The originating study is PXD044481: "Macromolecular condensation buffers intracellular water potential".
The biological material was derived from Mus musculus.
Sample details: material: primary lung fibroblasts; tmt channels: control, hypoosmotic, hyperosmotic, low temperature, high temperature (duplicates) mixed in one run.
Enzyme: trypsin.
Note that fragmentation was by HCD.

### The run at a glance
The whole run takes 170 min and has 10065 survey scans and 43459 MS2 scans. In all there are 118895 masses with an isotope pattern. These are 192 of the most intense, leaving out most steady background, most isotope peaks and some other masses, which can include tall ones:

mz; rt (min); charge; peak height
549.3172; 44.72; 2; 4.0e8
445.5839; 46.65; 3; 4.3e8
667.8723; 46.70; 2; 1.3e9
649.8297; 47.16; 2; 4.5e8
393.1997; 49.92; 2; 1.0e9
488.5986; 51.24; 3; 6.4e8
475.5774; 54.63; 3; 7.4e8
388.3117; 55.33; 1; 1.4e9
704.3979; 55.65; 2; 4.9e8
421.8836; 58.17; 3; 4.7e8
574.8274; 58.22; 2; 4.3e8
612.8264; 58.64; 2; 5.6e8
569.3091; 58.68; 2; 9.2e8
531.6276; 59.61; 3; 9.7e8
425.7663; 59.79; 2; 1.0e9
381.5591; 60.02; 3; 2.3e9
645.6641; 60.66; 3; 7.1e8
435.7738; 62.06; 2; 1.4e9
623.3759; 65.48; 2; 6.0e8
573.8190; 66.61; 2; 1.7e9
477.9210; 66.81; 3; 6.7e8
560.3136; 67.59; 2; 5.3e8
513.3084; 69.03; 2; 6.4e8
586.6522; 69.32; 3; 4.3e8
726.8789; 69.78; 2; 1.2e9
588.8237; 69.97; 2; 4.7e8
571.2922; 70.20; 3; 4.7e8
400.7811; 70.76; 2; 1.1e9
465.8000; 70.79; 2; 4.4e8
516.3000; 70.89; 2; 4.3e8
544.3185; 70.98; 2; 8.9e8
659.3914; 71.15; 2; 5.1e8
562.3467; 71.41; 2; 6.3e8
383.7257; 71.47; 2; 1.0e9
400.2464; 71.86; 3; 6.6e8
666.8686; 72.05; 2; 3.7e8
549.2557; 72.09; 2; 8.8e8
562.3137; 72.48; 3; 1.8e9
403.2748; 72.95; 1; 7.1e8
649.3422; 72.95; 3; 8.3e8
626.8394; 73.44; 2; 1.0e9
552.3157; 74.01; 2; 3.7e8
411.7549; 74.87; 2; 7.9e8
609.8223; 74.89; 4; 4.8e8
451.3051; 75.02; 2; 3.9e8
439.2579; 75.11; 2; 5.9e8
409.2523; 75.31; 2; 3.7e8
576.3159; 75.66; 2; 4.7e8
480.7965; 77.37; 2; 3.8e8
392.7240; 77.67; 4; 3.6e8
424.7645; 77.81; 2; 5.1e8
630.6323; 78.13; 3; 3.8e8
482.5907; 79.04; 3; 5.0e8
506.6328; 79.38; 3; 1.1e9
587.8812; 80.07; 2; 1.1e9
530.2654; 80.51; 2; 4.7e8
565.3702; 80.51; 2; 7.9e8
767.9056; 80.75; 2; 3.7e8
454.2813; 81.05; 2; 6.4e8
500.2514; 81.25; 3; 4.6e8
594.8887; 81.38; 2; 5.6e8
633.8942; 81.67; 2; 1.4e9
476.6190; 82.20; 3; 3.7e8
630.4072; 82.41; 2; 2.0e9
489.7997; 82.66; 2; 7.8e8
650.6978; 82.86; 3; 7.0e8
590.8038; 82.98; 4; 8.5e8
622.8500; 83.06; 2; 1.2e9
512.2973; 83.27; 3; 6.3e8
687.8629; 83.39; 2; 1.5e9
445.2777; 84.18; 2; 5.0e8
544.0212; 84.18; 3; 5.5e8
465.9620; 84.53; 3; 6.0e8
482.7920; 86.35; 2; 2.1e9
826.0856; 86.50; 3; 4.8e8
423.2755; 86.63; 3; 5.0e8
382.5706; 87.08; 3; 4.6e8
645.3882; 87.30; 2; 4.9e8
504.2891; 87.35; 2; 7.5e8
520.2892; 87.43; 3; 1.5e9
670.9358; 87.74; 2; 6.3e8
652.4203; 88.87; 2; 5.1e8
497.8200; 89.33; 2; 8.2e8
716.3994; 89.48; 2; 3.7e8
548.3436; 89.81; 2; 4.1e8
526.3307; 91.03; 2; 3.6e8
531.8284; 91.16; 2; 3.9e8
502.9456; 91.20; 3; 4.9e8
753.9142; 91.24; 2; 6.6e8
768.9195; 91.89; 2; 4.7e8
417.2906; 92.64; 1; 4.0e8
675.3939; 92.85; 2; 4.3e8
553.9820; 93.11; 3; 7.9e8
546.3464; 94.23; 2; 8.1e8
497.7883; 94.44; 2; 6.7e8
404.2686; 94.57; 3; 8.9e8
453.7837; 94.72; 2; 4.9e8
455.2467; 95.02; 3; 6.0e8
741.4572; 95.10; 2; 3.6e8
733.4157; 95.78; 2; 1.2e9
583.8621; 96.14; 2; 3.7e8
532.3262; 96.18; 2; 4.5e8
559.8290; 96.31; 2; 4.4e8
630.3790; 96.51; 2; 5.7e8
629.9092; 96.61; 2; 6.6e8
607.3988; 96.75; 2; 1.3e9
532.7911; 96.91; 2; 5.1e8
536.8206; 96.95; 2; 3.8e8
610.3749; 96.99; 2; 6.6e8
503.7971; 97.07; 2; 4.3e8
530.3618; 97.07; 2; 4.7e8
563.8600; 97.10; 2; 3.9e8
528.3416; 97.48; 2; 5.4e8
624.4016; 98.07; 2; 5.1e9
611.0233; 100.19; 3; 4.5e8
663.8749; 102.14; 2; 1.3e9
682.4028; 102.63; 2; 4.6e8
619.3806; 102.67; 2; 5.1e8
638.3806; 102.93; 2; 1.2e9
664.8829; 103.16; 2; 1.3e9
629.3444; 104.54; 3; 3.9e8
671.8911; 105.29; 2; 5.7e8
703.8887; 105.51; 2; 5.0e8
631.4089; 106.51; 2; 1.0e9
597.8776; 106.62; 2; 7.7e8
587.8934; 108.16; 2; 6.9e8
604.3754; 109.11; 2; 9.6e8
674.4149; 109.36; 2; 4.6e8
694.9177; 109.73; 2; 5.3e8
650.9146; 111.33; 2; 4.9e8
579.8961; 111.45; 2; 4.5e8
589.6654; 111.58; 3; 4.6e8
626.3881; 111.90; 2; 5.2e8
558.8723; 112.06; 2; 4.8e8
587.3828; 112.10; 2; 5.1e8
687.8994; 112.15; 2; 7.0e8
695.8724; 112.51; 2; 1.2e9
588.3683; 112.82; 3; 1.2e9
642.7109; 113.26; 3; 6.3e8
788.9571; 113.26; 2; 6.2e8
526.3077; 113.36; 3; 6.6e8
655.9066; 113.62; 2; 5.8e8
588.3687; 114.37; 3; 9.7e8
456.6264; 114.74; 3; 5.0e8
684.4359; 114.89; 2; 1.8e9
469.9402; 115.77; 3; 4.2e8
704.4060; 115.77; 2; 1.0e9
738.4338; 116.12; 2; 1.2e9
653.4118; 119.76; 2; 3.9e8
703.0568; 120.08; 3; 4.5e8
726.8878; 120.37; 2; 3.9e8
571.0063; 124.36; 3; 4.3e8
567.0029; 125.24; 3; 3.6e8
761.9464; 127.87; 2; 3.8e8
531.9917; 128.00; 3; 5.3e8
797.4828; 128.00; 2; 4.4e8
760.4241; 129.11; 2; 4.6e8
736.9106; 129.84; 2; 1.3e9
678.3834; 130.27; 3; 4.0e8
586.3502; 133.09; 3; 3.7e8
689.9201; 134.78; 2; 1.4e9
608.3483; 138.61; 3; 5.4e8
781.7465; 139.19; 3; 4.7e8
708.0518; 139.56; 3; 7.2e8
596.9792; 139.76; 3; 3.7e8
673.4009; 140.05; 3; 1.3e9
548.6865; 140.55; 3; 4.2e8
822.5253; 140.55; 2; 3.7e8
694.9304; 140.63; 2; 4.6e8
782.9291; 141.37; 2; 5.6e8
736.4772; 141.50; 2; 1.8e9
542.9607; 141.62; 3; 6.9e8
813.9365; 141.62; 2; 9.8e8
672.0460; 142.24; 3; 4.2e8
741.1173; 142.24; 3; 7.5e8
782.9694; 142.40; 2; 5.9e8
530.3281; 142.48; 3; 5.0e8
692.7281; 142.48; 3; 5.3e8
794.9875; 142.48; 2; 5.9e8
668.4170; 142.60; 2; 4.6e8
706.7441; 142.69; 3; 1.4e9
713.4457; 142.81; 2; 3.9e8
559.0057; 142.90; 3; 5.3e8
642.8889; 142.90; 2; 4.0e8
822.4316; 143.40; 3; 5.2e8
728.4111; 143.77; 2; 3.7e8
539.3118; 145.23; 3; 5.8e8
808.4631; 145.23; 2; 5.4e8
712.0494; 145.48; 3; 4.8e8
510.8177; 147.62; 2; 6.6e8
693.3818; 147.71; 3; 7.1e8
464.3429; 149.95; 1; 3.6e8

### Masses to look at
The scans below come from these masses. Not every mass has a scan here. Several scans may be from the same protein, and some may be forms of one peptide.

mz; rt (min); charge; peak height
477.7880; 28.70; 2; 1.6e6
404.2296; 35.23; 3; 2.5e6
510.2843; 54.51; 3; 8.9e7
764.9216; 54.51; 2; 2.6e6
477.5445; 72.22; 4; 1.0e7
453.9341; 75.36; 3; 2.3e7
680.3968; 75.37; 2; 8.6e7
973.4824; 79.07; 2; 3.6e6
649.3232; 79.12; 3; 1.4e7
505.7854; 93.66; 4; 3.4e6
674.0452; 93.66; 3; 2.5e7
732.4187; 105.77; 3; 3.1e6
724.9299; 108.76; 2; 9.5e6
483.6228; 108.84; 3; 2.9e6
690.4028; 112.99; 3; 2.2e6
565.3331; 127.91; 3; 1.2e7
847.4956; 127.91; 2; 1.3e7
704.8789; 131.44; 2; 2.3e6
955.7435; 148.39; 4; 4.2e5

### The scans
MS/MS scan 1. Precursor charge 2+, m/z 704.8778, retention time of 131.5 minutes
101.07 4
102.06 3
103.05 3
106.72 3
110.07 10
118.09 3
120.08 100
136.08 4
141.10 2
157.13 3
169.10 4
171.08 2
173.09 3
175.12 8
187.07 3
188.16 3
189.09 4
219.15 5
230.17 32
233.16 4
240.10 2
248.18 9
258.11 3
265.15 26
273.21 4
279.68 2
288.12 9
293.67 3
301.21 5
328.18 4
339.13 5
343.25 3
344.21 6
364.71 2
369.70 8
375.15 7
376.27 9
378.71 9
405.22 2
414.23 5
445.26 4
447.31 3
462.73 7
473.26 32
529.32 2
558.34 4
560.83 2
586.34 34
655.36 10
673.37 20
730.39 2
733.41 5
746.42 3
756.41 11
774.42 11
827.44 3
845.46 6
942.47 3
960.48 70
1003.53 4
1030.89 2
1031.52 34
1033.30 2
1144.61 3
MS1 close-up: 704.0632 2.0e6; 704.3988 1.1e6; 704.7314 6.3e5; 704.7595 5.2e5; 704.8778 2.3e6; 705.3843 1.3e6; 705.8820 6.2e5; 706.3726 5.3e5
Peptide: [TMT6plex]-NEISTADAIFV
P(correct): 99%
Interpreted peaks: 120.08 [F immonium], 960.48 [b7], 586.34 [b3], 1031.52 [b8], 230.17 [intact tag], 473.26 [b2], 265.15 [y2], 673.37 [b4], 756.41 [b5-H2O], 774.42 [b5], 655.36 [b4-H2O], 288.12 [int TAD], 375.15 [int STAD], 344.21 [b1], 845.46 [b6], 1003.53 [a8], 445.26 [a2], 558.34 [a3], 189.09 [int ST], 173.09 [int TA], 258.11 [int ADA], 187.07 [int AD], 102.06 [E immonium], 1144.61 [b9], 827.44 [b6-H2O], 746.42 [a5], 942.47 [b7-H2O], 118.09 [y1], 171.08 [int ST-H2O]

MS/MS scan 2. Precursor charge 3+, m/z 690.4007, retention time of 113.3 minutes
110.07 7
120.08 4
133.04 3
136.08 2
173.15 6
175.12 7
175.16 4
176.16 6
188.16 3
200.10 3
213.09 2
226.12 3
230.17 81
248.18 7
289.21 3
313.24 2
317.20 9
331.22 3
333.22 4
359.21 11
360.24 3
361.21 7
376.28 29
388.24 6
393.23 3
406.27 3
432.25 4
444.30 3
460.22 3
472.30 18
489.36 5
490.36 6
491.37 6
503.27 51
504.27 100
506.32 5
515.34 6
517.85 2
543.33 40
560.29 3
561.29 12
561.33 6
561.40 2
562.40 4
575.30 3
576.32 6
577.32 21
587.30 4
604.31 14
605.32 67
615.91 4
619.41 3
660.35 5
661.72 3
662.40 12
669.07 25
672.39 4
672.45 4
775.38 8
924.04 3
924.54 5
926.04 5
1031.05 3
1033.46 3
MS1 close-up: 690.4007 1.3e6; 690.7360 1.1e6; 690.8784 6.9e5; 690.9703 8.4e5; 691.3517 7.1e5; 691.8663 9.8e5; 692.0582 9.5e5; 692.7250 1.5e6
Peptide: [TMT6plex]-MALDDM[Oxidation]ISTLK[TMT6plex]K[TMT6plex]
P(correct): 90%
Interpreted peaks: 230.17 [intact tag], 376.28 [y1], 669.07 [p-CH4SO³⁺], 775.38 [b5], 361.21 [b1], 660.35 [b4], 432.25 [b2], 333.22 [a1], 517.85 [y5²⁺]

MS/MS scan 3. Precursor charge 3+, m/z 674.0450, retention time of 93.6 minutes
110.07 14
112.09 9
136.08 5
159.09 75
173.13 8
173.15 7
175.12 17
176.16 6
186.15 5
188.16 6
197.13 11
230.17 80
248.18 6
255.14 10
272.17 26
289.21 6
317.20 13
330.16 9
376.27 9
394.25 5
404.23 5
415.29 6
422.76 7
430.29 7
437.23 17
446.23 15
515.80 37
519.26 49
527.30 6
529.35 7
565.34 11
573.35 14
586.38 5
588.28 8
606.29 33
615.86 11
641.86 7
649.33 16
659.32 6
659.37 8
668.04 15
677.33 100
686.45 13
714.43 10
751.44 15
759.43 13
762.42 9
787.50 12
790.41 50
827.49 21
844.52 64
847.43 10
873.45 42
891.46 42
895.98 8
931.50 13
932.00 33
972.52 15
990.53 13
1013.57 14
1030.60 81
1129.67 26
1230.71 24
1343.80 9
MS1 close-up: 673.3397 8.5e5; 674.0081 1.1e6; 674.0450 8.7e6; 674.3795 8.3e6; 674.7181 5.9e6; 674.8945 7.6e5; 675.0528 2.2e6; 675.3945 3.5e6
Peptide: [TMT6plex]-SSDSALTVWGTGK[TMT6plex]PR
P(correct): 99%
Interpreted peaks: 677.33 [b5], 1030.60 [y7], 230.17 [intact tag], 159.09 [W immonium], 844.52 [y6], 790.41 [b6], 519.26 [b3], 873.45 [b7-H2O], 891.46 [b7], 515.80 [y7²⁺], 606.29 [b4], 272.17 [y2], 1129.67 [y8], 1230.71 [y9], 827.49 [y6-NH3], 175.12 [y1], 649.33 [a5], 751.44 [y12²⁺], 972.52 [b8-H2O], 668.04 [p-H2O³⁺], 1013.57 [y7-NH3], 573.35 [int GTGK[TMT6plex]], 317.20 [b1], 990.53 [b8], 686.45 [y4], 787.50 [y5], 565.34 [y8²⁺], 615.86 [y9²⁺], 255.14 [y2-NH3], 112.09 [R-NH3 immonium], 762.42 [a6], 1343.80 [y10], 588.28 [b4-H2O], 422.76 [y6²⁺], 415.29 [int GK[TMT6plex]], 289.21 [a1], 659.32 [b5-H2O], 394.25 [y5²⁺], 404.23 [b2]

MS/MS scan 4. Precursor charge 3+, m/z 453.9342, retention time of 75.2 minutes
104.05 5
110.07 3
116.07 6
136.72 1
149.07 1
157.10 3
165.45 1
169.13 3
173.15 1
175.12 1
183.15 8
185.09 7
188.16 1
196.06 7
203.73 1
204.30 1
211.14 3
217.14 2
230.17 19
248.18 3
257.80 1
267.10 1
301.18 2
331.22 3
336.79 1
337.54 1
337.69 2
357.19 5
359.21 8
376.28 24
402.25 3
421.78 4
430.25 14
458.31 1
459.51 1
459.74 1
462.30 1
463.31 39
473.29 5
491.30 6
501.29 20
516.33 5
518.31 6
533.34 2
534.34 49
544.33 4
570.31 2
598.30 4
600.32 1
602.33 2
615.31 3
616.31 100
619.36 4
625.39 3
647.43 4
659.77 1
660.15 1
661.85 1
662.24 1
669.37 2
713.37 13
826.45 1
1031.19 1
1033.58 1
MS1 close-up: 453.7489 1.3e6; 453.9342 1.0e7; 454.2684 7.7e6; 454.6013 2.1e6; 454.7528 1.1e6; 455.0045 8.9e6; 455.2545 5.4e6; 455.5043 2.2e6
Peptide: [TMT6plex]-EAADPLASK[TMT6plex]
P(correct): 99%
Interpreted peaks: 616.31 [b4], 534.34 [y3], 463.31 [y2], 376.28 [y1], 501.29 [b3], 230.17 [intact tag], 430.25 [b2], 713.37 [b5], 359.21 [b1], 183.15 [int PL-CO], 516.33 [y3-H2O], 473.29 [a3], 647.43 [y4], 598.30 [b4-H2O], 402.25 [a2], 211.14 [int PL], 331.22 [a1], 826.45 [b6]

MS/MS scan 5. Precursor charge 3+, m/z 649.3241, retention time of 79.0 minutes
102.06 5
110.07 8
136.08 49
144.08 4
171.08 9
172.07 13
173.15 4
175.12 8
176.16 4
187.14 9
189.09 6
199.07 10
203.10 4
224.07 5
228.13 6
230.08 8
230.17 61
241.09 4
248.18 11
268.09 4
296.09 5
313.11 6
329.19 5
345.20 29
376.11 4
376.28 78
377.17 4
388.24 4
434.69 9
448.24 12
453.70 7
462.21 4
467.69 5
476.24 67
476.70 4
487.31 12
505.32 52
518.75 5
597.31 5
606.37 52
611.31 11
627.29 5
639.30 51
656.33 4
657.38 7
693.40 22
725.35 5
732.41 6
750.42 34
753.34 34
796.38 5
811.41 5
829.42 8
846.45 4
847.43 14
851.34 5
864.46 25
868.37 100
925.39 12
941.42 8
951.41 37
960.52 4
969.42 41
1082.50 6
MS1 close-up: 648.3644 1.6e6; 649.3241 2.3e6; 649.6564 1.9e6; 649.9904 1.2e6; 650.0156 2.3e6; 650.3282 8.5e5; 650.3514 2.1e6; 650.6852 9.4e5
Peptide: [TMT6plex]-DMYNDTLNGSTEK[TMT6plex]
P(correct): 99%
Interpreted peaks: 868.37 [b5], 376.28 [y1], 476.24 [b2], 230.17 [intact tag], 505.32 [y2], 606.37 [y3], 639.30 [b3], 136.08 [Y immonium], 969.42 [b6], 951.41 [b6-H2O], 750.42 [y5], 753.34 [b4], 345.20 [b1], 864.46 [y6], 693.40 [y4], 847.43 [y6-NH3], 172.07 [int NG], 487.31 [y2-H2O], 448.24 [a2], 611.31 [a3], 171.08 [int ST-H2O], 230.08 [int ND], 941.42 [a6], 189.09 [int ST], 1082.50 [b7], 732.41 [y5-H2O], 228.13 [int LN], 725.35 [a4], 597.31 [y9²⁺], 851.34 [b5-NH3], 102.06 [E immonium], 144.08 [int NG-CO], 960.52 [y7-NH3], 846.45 [y6-H2O]

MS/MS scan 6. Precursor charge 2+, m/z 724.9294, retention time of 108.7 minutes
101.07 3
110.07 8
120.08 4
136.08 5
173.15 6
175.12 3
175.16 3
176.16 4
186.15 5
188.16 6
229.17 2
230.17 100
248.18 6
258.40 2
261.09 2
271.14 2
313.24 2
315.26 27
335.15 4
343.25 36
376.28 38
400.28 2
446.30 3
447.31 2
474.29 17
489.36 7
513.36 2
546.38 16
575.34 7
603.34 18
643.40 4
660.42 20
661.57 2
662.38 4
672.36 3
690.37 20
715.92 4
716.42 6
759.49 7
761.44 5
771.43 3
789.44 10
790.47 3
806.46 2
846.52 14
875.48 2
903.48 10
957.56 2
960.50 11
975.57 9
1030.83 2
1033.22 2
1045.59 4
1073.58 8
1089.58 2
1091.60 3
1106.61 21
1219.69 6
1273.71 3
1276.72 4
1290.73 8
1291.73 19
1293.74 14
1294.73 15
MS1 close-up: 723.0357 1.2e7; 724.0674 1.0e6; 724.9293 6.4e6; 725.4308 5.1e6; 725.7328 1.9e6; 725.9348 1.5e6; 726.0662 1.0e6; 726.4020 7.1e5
Peptide: [TMT6plex]-IMESVNGLK[TMT6plex]
P(correct): 99%
Interpreted peaks: 230.17 [intact tag], 376.28 [y1], 343.25 [b1], 315.26 [a1], 1106.61 [y8], 690.37 [b4], 660.42 [y4], 603.34 [b3], 474.29 [b2], 546.38 [y3], 846.52 [y6], 960.50 [b7], 789.44 [b5], 903.48 [b6], 975.57 [y7], 1073.58 [b8], 489.36 [y2], 575.34 [a3], 759.49 [y5], 716.42 [p-NH3²⁺], 761.44 [a5], 715.92 [p-H2O²⁺], 643.40 [y4-NH3], 1045.59 [a8], 662.38 [a4], 672.36 [b4-H2O], 446.30 [a2], 771.43 [b5-H2O], 261.09 [int ME], 271.14 [int VNG], 1089.58 [y8-NH3], 875.48 [a6], 957.56 [y7-H2O]

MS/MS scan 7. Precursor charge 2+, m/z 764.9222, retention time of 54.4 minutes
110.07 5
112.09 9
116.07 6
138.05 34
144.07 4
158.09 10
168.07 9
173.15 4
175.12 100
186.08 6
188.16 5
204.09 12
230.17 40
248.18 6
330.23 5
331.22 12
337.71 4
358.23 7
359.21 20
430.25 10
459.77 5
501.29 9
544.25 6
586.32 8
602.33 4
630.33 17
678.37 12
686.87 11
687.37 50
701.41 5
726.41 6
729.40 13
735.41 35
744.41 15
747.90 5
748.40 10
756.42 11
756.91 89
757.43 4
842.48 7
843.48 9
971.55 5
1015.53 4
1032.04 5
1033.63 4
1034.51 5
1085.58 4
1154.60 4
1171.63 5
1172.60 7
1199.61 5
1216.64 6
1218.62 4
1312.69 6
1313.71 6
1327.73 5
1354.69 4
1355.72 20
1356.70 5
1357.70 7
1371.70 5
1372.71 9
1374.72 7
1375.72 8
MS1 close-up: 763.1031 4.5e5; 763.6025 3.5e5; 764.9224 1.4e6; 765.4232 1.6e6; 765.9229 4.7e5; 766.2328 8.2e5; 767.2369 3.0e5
Peptide: [TMT6plex]-EAAEVLQNNRR
P(correct): 99%
Interpreted peaks: 175.12 [y1], 230.17 [intact tag], 359.21 [b1], 630.33 [b4], 729.40 [b5], 331.22 [y2], 756.42 [p-NH3²⁺], 430.25 [b2], 158.09 [y1-NH3], 112.09 [R-NH3 immonium], 501.29 [b3], 842.48 [b6], 701.41 [a5], 602.33 [a4]

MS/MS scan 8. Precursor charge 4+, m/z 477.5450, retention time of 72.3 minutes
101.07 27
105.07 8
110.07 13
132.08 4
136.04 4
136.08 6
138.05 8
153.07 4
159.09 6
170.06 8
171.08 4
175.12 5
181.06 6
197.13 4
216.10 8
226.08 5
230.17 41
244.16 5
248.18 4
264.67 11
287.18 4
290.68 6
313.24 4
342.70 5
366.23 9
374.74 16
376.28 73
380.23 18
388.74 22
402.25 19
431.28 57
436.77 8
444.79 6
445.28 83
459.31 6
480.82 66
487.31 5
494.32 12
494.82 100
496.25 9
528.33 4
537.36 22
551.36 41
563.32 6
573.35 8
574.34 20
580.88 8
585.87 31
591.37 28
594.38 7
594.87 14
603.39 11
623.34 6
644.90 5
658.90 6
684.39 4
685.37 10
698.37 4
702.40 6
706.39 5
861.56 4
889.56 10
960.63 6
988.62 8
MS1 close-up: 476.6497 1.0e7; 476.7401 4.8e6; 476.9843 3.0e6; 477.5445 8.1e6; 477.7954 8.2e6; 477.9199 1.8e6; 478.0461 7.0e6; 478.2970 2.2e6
Peptide: [TMT6plex]-GHRPVLVLSQNTK[TMT6plex]
P(correct): 99%
Interpreted peaks: 494.82 [b7²⁺], 445.28 [b6²⁺], 376.28 [y1], 230.17 [intact tag], 551.36 [b8²⁺], 585.87 [b9-H2O²⁺], 591.37 [y3], 101.07 [Q immonium], 388.74 [b5²⁺], 574.34 [y3-NH3], 380.23 [b5-NH3²⁺], 594.87 [b9²⁺], 110.07 [H immonium], 889.56 [b6], 573.35 [y3-H2O], 436.77 [b6-NH3²⁺], 216.10 [int SQ], 988.62 [b7], 563.32 [b3-NH3], 658.90 [b10²⁺], 290.68 [b3²⁺], 459.31 [y2-H2O], 702.40 [y4-NH3], 960.63 [a7], 287.18 [y3-H2O²⁺], 197.13 [int PV], 861.56 [a6]

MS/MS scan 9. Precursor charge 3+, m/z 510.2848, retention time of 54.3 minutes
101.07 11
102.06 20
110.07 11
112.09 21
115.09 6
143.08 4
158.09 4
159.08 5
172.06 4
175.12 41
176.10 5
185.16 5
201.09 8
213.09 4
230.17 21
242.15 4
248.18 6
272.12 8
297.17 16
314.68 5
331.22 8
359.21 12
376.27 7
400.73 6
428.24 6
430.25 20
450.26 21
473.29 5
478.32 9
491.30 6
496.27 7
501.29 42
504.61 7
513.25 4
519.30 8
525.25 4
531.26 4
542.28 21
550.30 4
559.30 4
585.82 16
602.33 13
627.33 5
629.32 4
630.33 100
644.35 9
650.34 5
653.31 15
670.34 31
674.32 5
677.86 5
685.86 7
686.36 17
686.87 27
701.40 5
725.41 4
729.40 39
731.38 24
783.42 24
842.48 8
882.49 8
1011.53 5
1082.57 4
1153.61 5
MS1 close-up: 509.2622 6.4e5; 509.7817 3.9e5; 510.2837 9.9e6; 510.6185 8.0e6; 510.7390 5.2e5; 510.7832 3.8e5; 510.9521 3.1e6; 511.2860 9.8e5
The same neutral mass as scan 7, at another charge and at about the same time. Recurring here: scan 7's b1, b2, b3, b4, b5, b6, y1 and y2.
Peptide: [TMT6plex]-EAAEVLQNNRR
P(correct): 99%
Interpreted peaks: 630.33 [b4], 501.29 [b3], 175.12 [y1], 729.40 [b5], 670.34 [y5-NH3], 783.42 [y6-NH3], 230.17 [intact tag], 542.28 [y4-NH3], 112.09 [R-NH3 immonium], 450.26 [y7²⁺], 102.06 [E immonium], 430.25 [b2], 585.82 [y10²⁺], 602.33 [a4], 359.21 [b1], 101.07 [Q immonium], 272.12 [int AAE], 882.49 [y7-NH3], 331.22 [y2], 201.09 [int AE], 842.48 [b6], 504.61 [p-NH3³⁺], 400.73 [y6²⁺], 115.09 [int AA-CO], 428.24 [y3-NH3], 701.40 [a5], 1153.61 [y10-NH3], 473.29 [a3], 1011.53 [y8-NH3], 158.09 [y1-NH3], 143.08 [int AA], 1082.57 [y9-NH3], 513.25 [int QNNR], 559.30 [y4], 550.30 [y9²⁺], 242.15 [int LQ]

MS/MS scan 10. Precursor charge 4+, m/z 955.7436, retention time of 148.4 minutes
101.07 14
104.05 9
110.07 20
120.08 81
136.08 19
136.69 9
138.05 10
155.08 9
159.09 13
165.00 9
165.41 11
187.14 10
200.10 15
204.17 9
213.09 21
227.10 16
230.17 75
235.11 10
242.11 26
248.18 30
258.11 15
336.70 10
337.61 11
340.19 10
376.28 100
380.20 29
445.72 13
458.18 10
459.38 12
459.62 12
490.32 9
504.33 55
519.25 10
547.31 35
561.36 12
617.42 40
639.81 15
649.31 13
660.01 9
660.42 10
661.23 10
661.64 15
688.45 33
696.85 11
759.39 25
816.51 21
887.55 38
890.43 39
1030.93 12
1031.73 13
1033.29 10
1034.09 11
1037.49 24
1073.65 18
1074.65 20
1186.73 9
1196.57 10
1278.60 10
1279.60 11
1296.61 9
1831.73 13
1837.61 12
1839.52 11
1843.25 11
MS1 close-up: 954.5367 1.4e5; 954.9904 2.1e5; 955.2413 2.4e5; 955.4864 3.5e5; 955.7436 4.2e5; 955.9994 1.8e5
Peptide: [TMT6plex]-LGM[Oxidation]PDMFSATLADFTSLSDQEQLSVAQALQK[TMT6plex] via the M+3 peak
P(correct): 90%
Interpreted peaks: 376.28 [y1], 120.08 [F immonium], 230.17 [intact tag], 504.33 [y2], 617.42 [y3], 890.43 [b6], 887.55 [y6], 547.31 [b3], 688.45 [y4], 759.39 [b5], 1037.49 [b7], 816.51 [y5], 213.09 [int PD], 1074.65 [y8 iso1], 1073.65 [y8], 258.11 [int QE], 200.10 [int AQ], 101.07 [Q immonium], 1279.60 [b10-H2O iso1], 235.11 [int FS], 1278.60 [b10-H2O], 1186.73 [y9], 1296.61 [b10], 104.05 [M immonium]

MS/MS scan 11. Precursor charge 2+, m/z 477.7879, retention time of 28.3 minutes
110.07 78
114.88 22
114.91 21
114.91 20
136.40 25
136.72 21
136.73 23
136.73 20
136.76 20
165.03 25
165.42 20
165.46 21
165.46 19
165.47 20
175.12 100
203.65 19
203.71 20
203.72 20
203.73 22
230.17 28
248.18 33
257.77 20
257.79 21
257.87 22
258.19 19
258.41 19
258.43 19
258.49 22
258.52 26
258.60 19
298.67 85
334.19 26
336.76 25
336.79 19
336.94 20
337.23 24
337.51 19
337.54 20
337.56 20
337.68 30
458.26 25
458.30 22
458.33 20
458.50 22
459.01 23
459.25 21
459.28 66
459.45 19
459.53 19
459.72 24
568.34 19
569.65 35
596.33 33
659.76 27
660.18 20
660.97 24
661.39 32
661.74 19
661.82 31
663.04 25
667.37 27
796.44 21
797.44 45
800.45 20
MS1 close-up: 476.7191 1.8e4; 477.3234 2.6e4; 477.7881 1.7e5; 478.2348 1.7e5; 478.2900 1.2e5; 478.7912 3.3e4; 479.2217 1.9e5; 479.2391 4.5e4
Peptide: [TMT6plex]-GTAHALR
P(correct): 80%
Also possible: another sequence or form (prob. 20%)
Interpreted peaks: 175.12 [y1], 298.67 [b4²⁺], 110.07 [H immonium], 459.28 [b3], 596.33 [b4], 230.17 [intact tag], 667.37 [b5], 334.19 [b5²⁺], 568.34 [a4]

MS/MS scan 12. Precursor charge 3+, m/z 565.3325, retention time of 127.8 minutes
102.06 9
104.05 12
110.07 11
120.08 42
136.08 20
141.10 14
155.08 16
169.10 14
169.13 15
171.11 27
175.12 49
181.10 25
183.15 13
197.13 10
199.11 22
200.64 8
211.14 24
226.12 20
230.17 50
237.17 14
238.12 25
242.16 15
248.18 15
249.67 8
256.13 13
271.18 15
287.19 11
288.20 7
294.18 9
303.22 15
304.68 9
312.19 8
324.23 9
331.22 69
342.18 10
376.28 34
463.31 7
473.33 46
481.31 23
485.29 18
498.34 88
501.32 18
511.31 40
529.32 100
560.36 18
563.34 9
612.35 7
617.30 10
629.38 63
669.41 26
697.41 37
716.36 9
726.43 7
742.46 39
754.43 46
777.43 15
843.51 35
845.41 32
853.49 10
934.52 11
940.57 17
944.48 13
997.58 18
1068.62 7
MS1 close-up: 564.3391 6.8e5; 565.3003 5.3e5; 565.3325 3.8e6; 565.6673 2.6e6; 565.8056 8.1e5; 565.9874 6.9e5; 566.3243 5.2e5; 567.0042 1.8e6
Peptide: [TMT6plex]-TPTPAGPTIMPLIR
P(correct): 99%
Interpreted peaks: 529.32 [b3], 498.34 [y4], 331.22 [b1], 629.38 [y5], 230.17 [intact tag], 175.12 [y1], 754.43 [b6], 511.31 [b3-H2O], 742.46 [y6], 697.41 [b5], 843.51 [y7], 171.11 [int PT-CO], 669.41 [a5], 181.10 [int PT-H2O], 238.12 [int GPT-H2O], 211.14 [int PL], 481.31 [y4-NH3], 199.11 [int PT], 226.12 [int PAG], 501.32 [a3], 997.58 [y9], 940.57 [y8], 155.08 [int GP], 303.22 [a1], 271.18 [y2-NH3], 141.10 [int PA-CO], 169.10 [int PA], 183.15 [int PL-CO], 256.13 [int GPT], 104.05 [M immonium], 934.52 [b8-H2O], 342.18 [int IMP], 324.23 [int PLI], 294.18 [int PTI-H2O], 249.67 [y4²⁺], 312.19 [int PTI], 726.43 [a6], 288.20 [y2], 1068.62 [y10], 612.35 [y5-NH3]

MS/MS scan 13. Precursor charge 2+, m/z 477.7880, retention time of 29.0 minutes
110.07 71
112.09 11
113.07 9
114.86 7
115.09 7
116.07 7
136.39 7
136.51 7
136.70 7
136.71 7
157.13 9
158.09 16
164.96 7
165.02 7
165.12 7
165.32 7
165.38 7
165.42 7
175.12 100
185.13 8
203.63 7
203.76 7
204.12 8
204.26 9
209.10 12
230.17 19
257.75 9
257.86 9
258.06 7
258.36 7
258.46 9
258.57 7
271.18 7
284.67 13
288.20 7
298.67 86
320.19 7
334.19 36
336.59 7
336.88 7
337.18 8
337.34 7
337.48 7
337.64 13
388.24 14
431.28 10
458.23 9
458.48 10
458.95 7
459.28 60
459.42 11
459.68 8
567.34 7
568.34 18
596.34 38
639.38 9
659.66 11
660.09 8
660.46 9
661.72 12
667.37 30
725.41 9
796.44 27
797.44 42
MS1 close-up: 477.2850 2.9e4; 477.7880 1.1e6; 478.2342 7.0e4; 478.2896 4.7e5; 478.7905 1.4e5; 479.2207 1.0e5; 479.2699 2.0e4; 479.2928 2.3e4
Peptide: [TMT6plex]-GTAHALR
P(correct): 90%
Interpreted peaks: 175.12 [y1], 298.67 [b4²⁺], 110.07 [H immonium], 459.28 [b3], 596.34 [b4], 334.19 [b5²⁺], 667.37 [b5], 230.17 [intact tag], 568.34 [a4], 158.09 [y1-NH3], 388.24 [b2], 209.10 [int AH], 112.09 [R-NH3 immonium], 431.28 [a3], 157.13 [int AL-CO], 639.38 [a5], 185.13 [int AL], 567.34 [y5], 288.20 [y2], 271.18 [y2-NH3]

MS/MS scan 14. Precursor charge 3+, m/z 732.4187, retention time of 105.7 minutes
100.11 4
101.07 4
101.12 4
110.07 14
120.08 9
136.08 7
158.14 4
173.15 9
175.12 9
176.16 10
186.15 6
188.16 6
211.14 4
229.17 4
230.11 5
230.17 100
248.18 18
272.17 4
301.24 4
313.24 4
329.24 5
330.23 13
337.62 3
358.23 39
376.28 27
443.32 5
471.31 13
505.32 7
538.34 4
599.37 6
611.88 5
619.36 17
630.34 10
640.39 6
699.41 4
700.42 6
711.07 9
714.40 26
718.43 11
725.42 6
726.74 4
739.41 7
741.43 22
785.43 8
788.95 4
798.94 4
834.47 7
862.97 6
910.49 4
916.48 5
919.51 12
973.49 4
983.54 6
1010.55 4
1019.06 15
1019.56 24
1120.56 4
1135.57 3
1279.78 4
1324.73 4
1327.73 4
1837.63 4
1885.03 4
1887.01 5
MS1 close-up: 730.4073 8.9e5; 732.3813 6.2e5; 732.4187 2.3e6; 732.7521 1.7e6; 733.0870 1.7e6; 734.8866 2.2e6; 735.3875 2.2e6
Peptide: [TMT6plex]-QIQDAMGFK[TMT6plex]VNEK[TMT6plex]
P(correct): 99%
Interpreted peaks: 230.17 [intact tag], 358.23 [b1], 376.28 [y1], 714.40 [b4], 741.43 [y9²⁺], 619.36 [y3], 330.23 [a1], 471.31 [b2], 919.51 [y12²⁺], 718.43 [y4], 120.08 [F immonium], 785.43 [b5], 739.41 [b9²⁺], 505.32 [y2], 640.39 [y7²⁺], 862.97 [y11²⁺], 599.37 [b3], 700.42 [y4-H2O], 916.48 [b6], 443.32 [a2], 611.88 [y6²⁺], 973.49 [b7], 910.49 [b12²⁺], 798.94 [y10²⁺], 1279.78 [y7], 726.74 [p-NH3³⁺], 101.07 [Q immonium], 788.95 [b10²⁺], 538.34 [y5²⁺], 1120.56 [b8]

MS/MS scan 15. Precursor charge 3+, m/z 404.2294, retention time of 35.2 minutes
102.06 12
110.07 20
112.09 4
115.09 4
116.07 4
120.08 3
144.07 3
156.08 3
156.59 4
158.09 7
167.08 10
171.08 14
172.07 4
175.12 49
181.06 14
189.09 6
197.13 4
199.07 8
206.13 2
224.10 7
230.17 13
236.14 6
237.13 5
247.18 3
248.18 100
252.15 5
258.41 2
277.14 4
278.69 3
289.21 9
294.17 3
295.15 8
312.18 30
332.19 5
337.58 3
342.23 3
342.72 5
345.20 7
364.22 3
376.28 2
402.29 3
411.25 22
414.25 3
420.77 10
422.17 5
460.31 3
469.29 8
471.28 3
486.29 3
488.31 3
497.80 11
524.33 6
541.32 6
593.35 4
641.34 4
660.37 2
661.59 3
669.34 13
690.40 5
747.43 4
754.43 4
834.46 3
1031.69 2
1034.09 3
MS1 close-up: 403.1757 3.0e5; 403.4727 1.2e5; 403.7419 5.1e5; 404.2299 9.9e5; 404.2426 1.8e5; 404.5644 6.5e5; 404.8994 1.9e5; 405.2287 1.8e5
Peptide: [TMT6plex]-VGISPDTHR
P(correct): 75%
Also possible: another sequence or form (prob. 25%)
Interpreted peaks: 175.12 [y1], 312.18 [y2], 110.07 [H immonium], 230.17 [intact tag], 295.15 [y2-NH3], 158.09 [y1-NH3], 112.09 [R-NH3 immonium], 156.59 [y2²⁺], 294.17 [y2-H2O]

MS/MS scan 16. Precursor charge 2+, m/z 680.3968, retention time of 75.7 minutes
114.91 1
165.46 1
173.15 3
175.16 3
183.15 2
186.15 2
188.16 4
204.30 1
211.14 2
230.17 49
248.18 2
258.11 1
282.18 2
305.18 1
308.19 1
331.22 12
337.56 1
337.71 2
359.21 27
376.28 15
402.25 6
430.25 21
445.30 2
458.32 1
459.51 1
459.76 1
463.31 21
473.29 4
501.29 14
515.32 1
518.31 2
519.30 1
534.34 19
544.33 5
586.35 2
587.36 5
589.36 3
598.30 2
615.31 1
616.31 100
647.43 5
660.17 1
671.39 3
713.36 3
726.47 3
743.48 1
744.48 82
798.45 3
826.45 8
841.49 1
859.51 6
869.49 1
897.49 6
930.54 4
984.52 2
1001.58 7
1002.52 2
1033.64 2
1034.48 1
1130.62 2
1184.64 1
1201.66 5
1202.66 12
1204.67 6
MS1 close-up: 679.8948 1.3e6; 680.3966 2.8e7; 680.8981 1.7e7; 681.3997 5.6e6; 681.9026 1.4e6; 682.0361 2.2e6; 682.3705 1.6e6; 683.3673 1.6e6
The same neutral mass as scan 4, at another charge and at about the same time. Recurring here: that scan's b3, b4, b5, b6, y1, y2, y3 and y4.
Peptide: [TMT6plex]-EAADPLASK[TMT6plex]
P(correct): 99%
Interpreted peaks: 616.31 [b4], 744.48 [y5], 230.17 [intact tag], 359.21 [b1], 430.25 [b2], 463.31 [y2], 534.34 [y3], 376.28 [y1], 501.29 [b3], 331.22 [a1], 826.45 [b6], 1001.58 [y8], 402.25 [a2], 859.51 [y6], 897.49 [b7], 647.43 [y4], 473.29 [a3], 930.54 [y7], 713.36 [b5], 726.47 [y5-H2O], 798.45 [a6], 671.39 [p-H2O²⁺], 598.30 [b4-H2O], 211.14 [int PL], 984.52 [b8], 282.18 [int PLA], 445.30 [y2-H2O], 183.15 [int PL-CO], 869.49 [a7], 258.11 [int AAD], 841.49 [y6-H2O]

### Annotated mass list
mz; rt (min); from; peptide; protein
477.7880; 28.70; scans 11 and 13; [TMT6plex]-GTAHALR; Serpine1
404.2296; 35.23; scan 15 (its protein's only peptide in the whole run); [TMT6plex]-VGISPDTHR (uncertain); Dnajc14, if the peptide is right (rests on one peptide)
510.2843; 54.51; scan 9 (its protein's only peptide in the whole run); [TMT6plex]-EAAEVLQNNRR; Ube2m (rests on one peptide)
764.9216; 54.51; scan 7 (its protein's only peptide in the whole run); [TMT6plex]-EAAEVLQNNRR; Ube2m (rests on one peptide)
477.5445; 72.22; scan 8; [TMT6plex]-GHRPVLVLSQNTK[TMT6plex]; Cct3
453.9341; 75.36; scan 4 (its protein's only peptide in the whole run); [TMT6plex]-EAADPLASK[TMT6plex]; Copb1 (rests on one peptide)
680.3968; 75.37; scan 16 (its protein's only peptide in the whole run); [TMT6plex]-EAADPLASK[TMT6plex]; Copb1 (rests on one peptide)
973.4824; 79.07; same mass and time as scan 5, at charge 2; [TMT6plex]-DMYNDTLNGSTEK[TMT6plex]; Qki
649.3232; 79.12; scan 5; [TMT6plex]-DMYNDTLNGSTEK[TMT6plex]; Qki
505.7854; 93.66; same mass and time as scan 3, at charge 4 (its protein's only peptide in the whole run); [TMT6plex]-SSDSALTVWGTGK[TMT6plex]PR; Gfus (rests on one peptide)
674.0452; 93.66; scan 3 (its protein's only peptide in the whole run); [TMT6plex]-SSDSALTVWGTGK[TMT6plex]PR; Gfus (rests on one peptide)
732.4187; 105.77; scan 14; [TMT6plex]-QIQDAMGFK[TMT6plex]VNEK[TMT6plex]; Serpine1
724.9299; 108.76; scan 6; [TMT6plex]-IMESVNGLK[TMT6plex]; Skic2
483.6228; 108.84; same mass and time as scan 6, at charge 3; [TMT6plex]-IMESVNGLK[TMT6plex]; Skic2
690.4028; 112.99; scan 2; [TMT6plex]-MALDDM[Oxidation]ISTLK[TMT6plex]K[TMT6plex]; Cct3
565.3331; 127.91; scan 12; [TMT6plex]-TPTPAGPTIMPLIR; Qki
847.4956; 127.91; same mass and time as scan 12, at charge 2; [TMT6plex]-TPTPAGPTIMPLIR; Qki
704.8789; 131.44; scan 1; [TMT6plex]-NEISTADAIFV; Serpine1
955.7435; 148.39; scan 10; [TMT6plex]-LGM[Oxidation]PDMFSATLADFTSLSDQEQLSVAQALQK[TMT6plex] via the M+3 peak; Serpine1

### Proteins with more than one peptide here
- Scans 1, 10, 13 and 14: 4 peptides of Plasminogen activator inhibitor 1 (Serpine1, P22777). These scans cover residues 80-99, 112-122 and 316-346 of its 402 residues. Scan 11 may belong here too.
- Scans 2 and 8: 2 peptides of T-complex protein 1 subunit gamma (Cct3, P80318). These scans cover residues 3-15 and 128-139 of its 545 residues.
- Scans 5 and 12: 2 peptides of KH domain-containing RNA-binding protein QKI (Qki, Q9QYS9). These scans cover residues 55-67 and 243-256 of its 341 residues.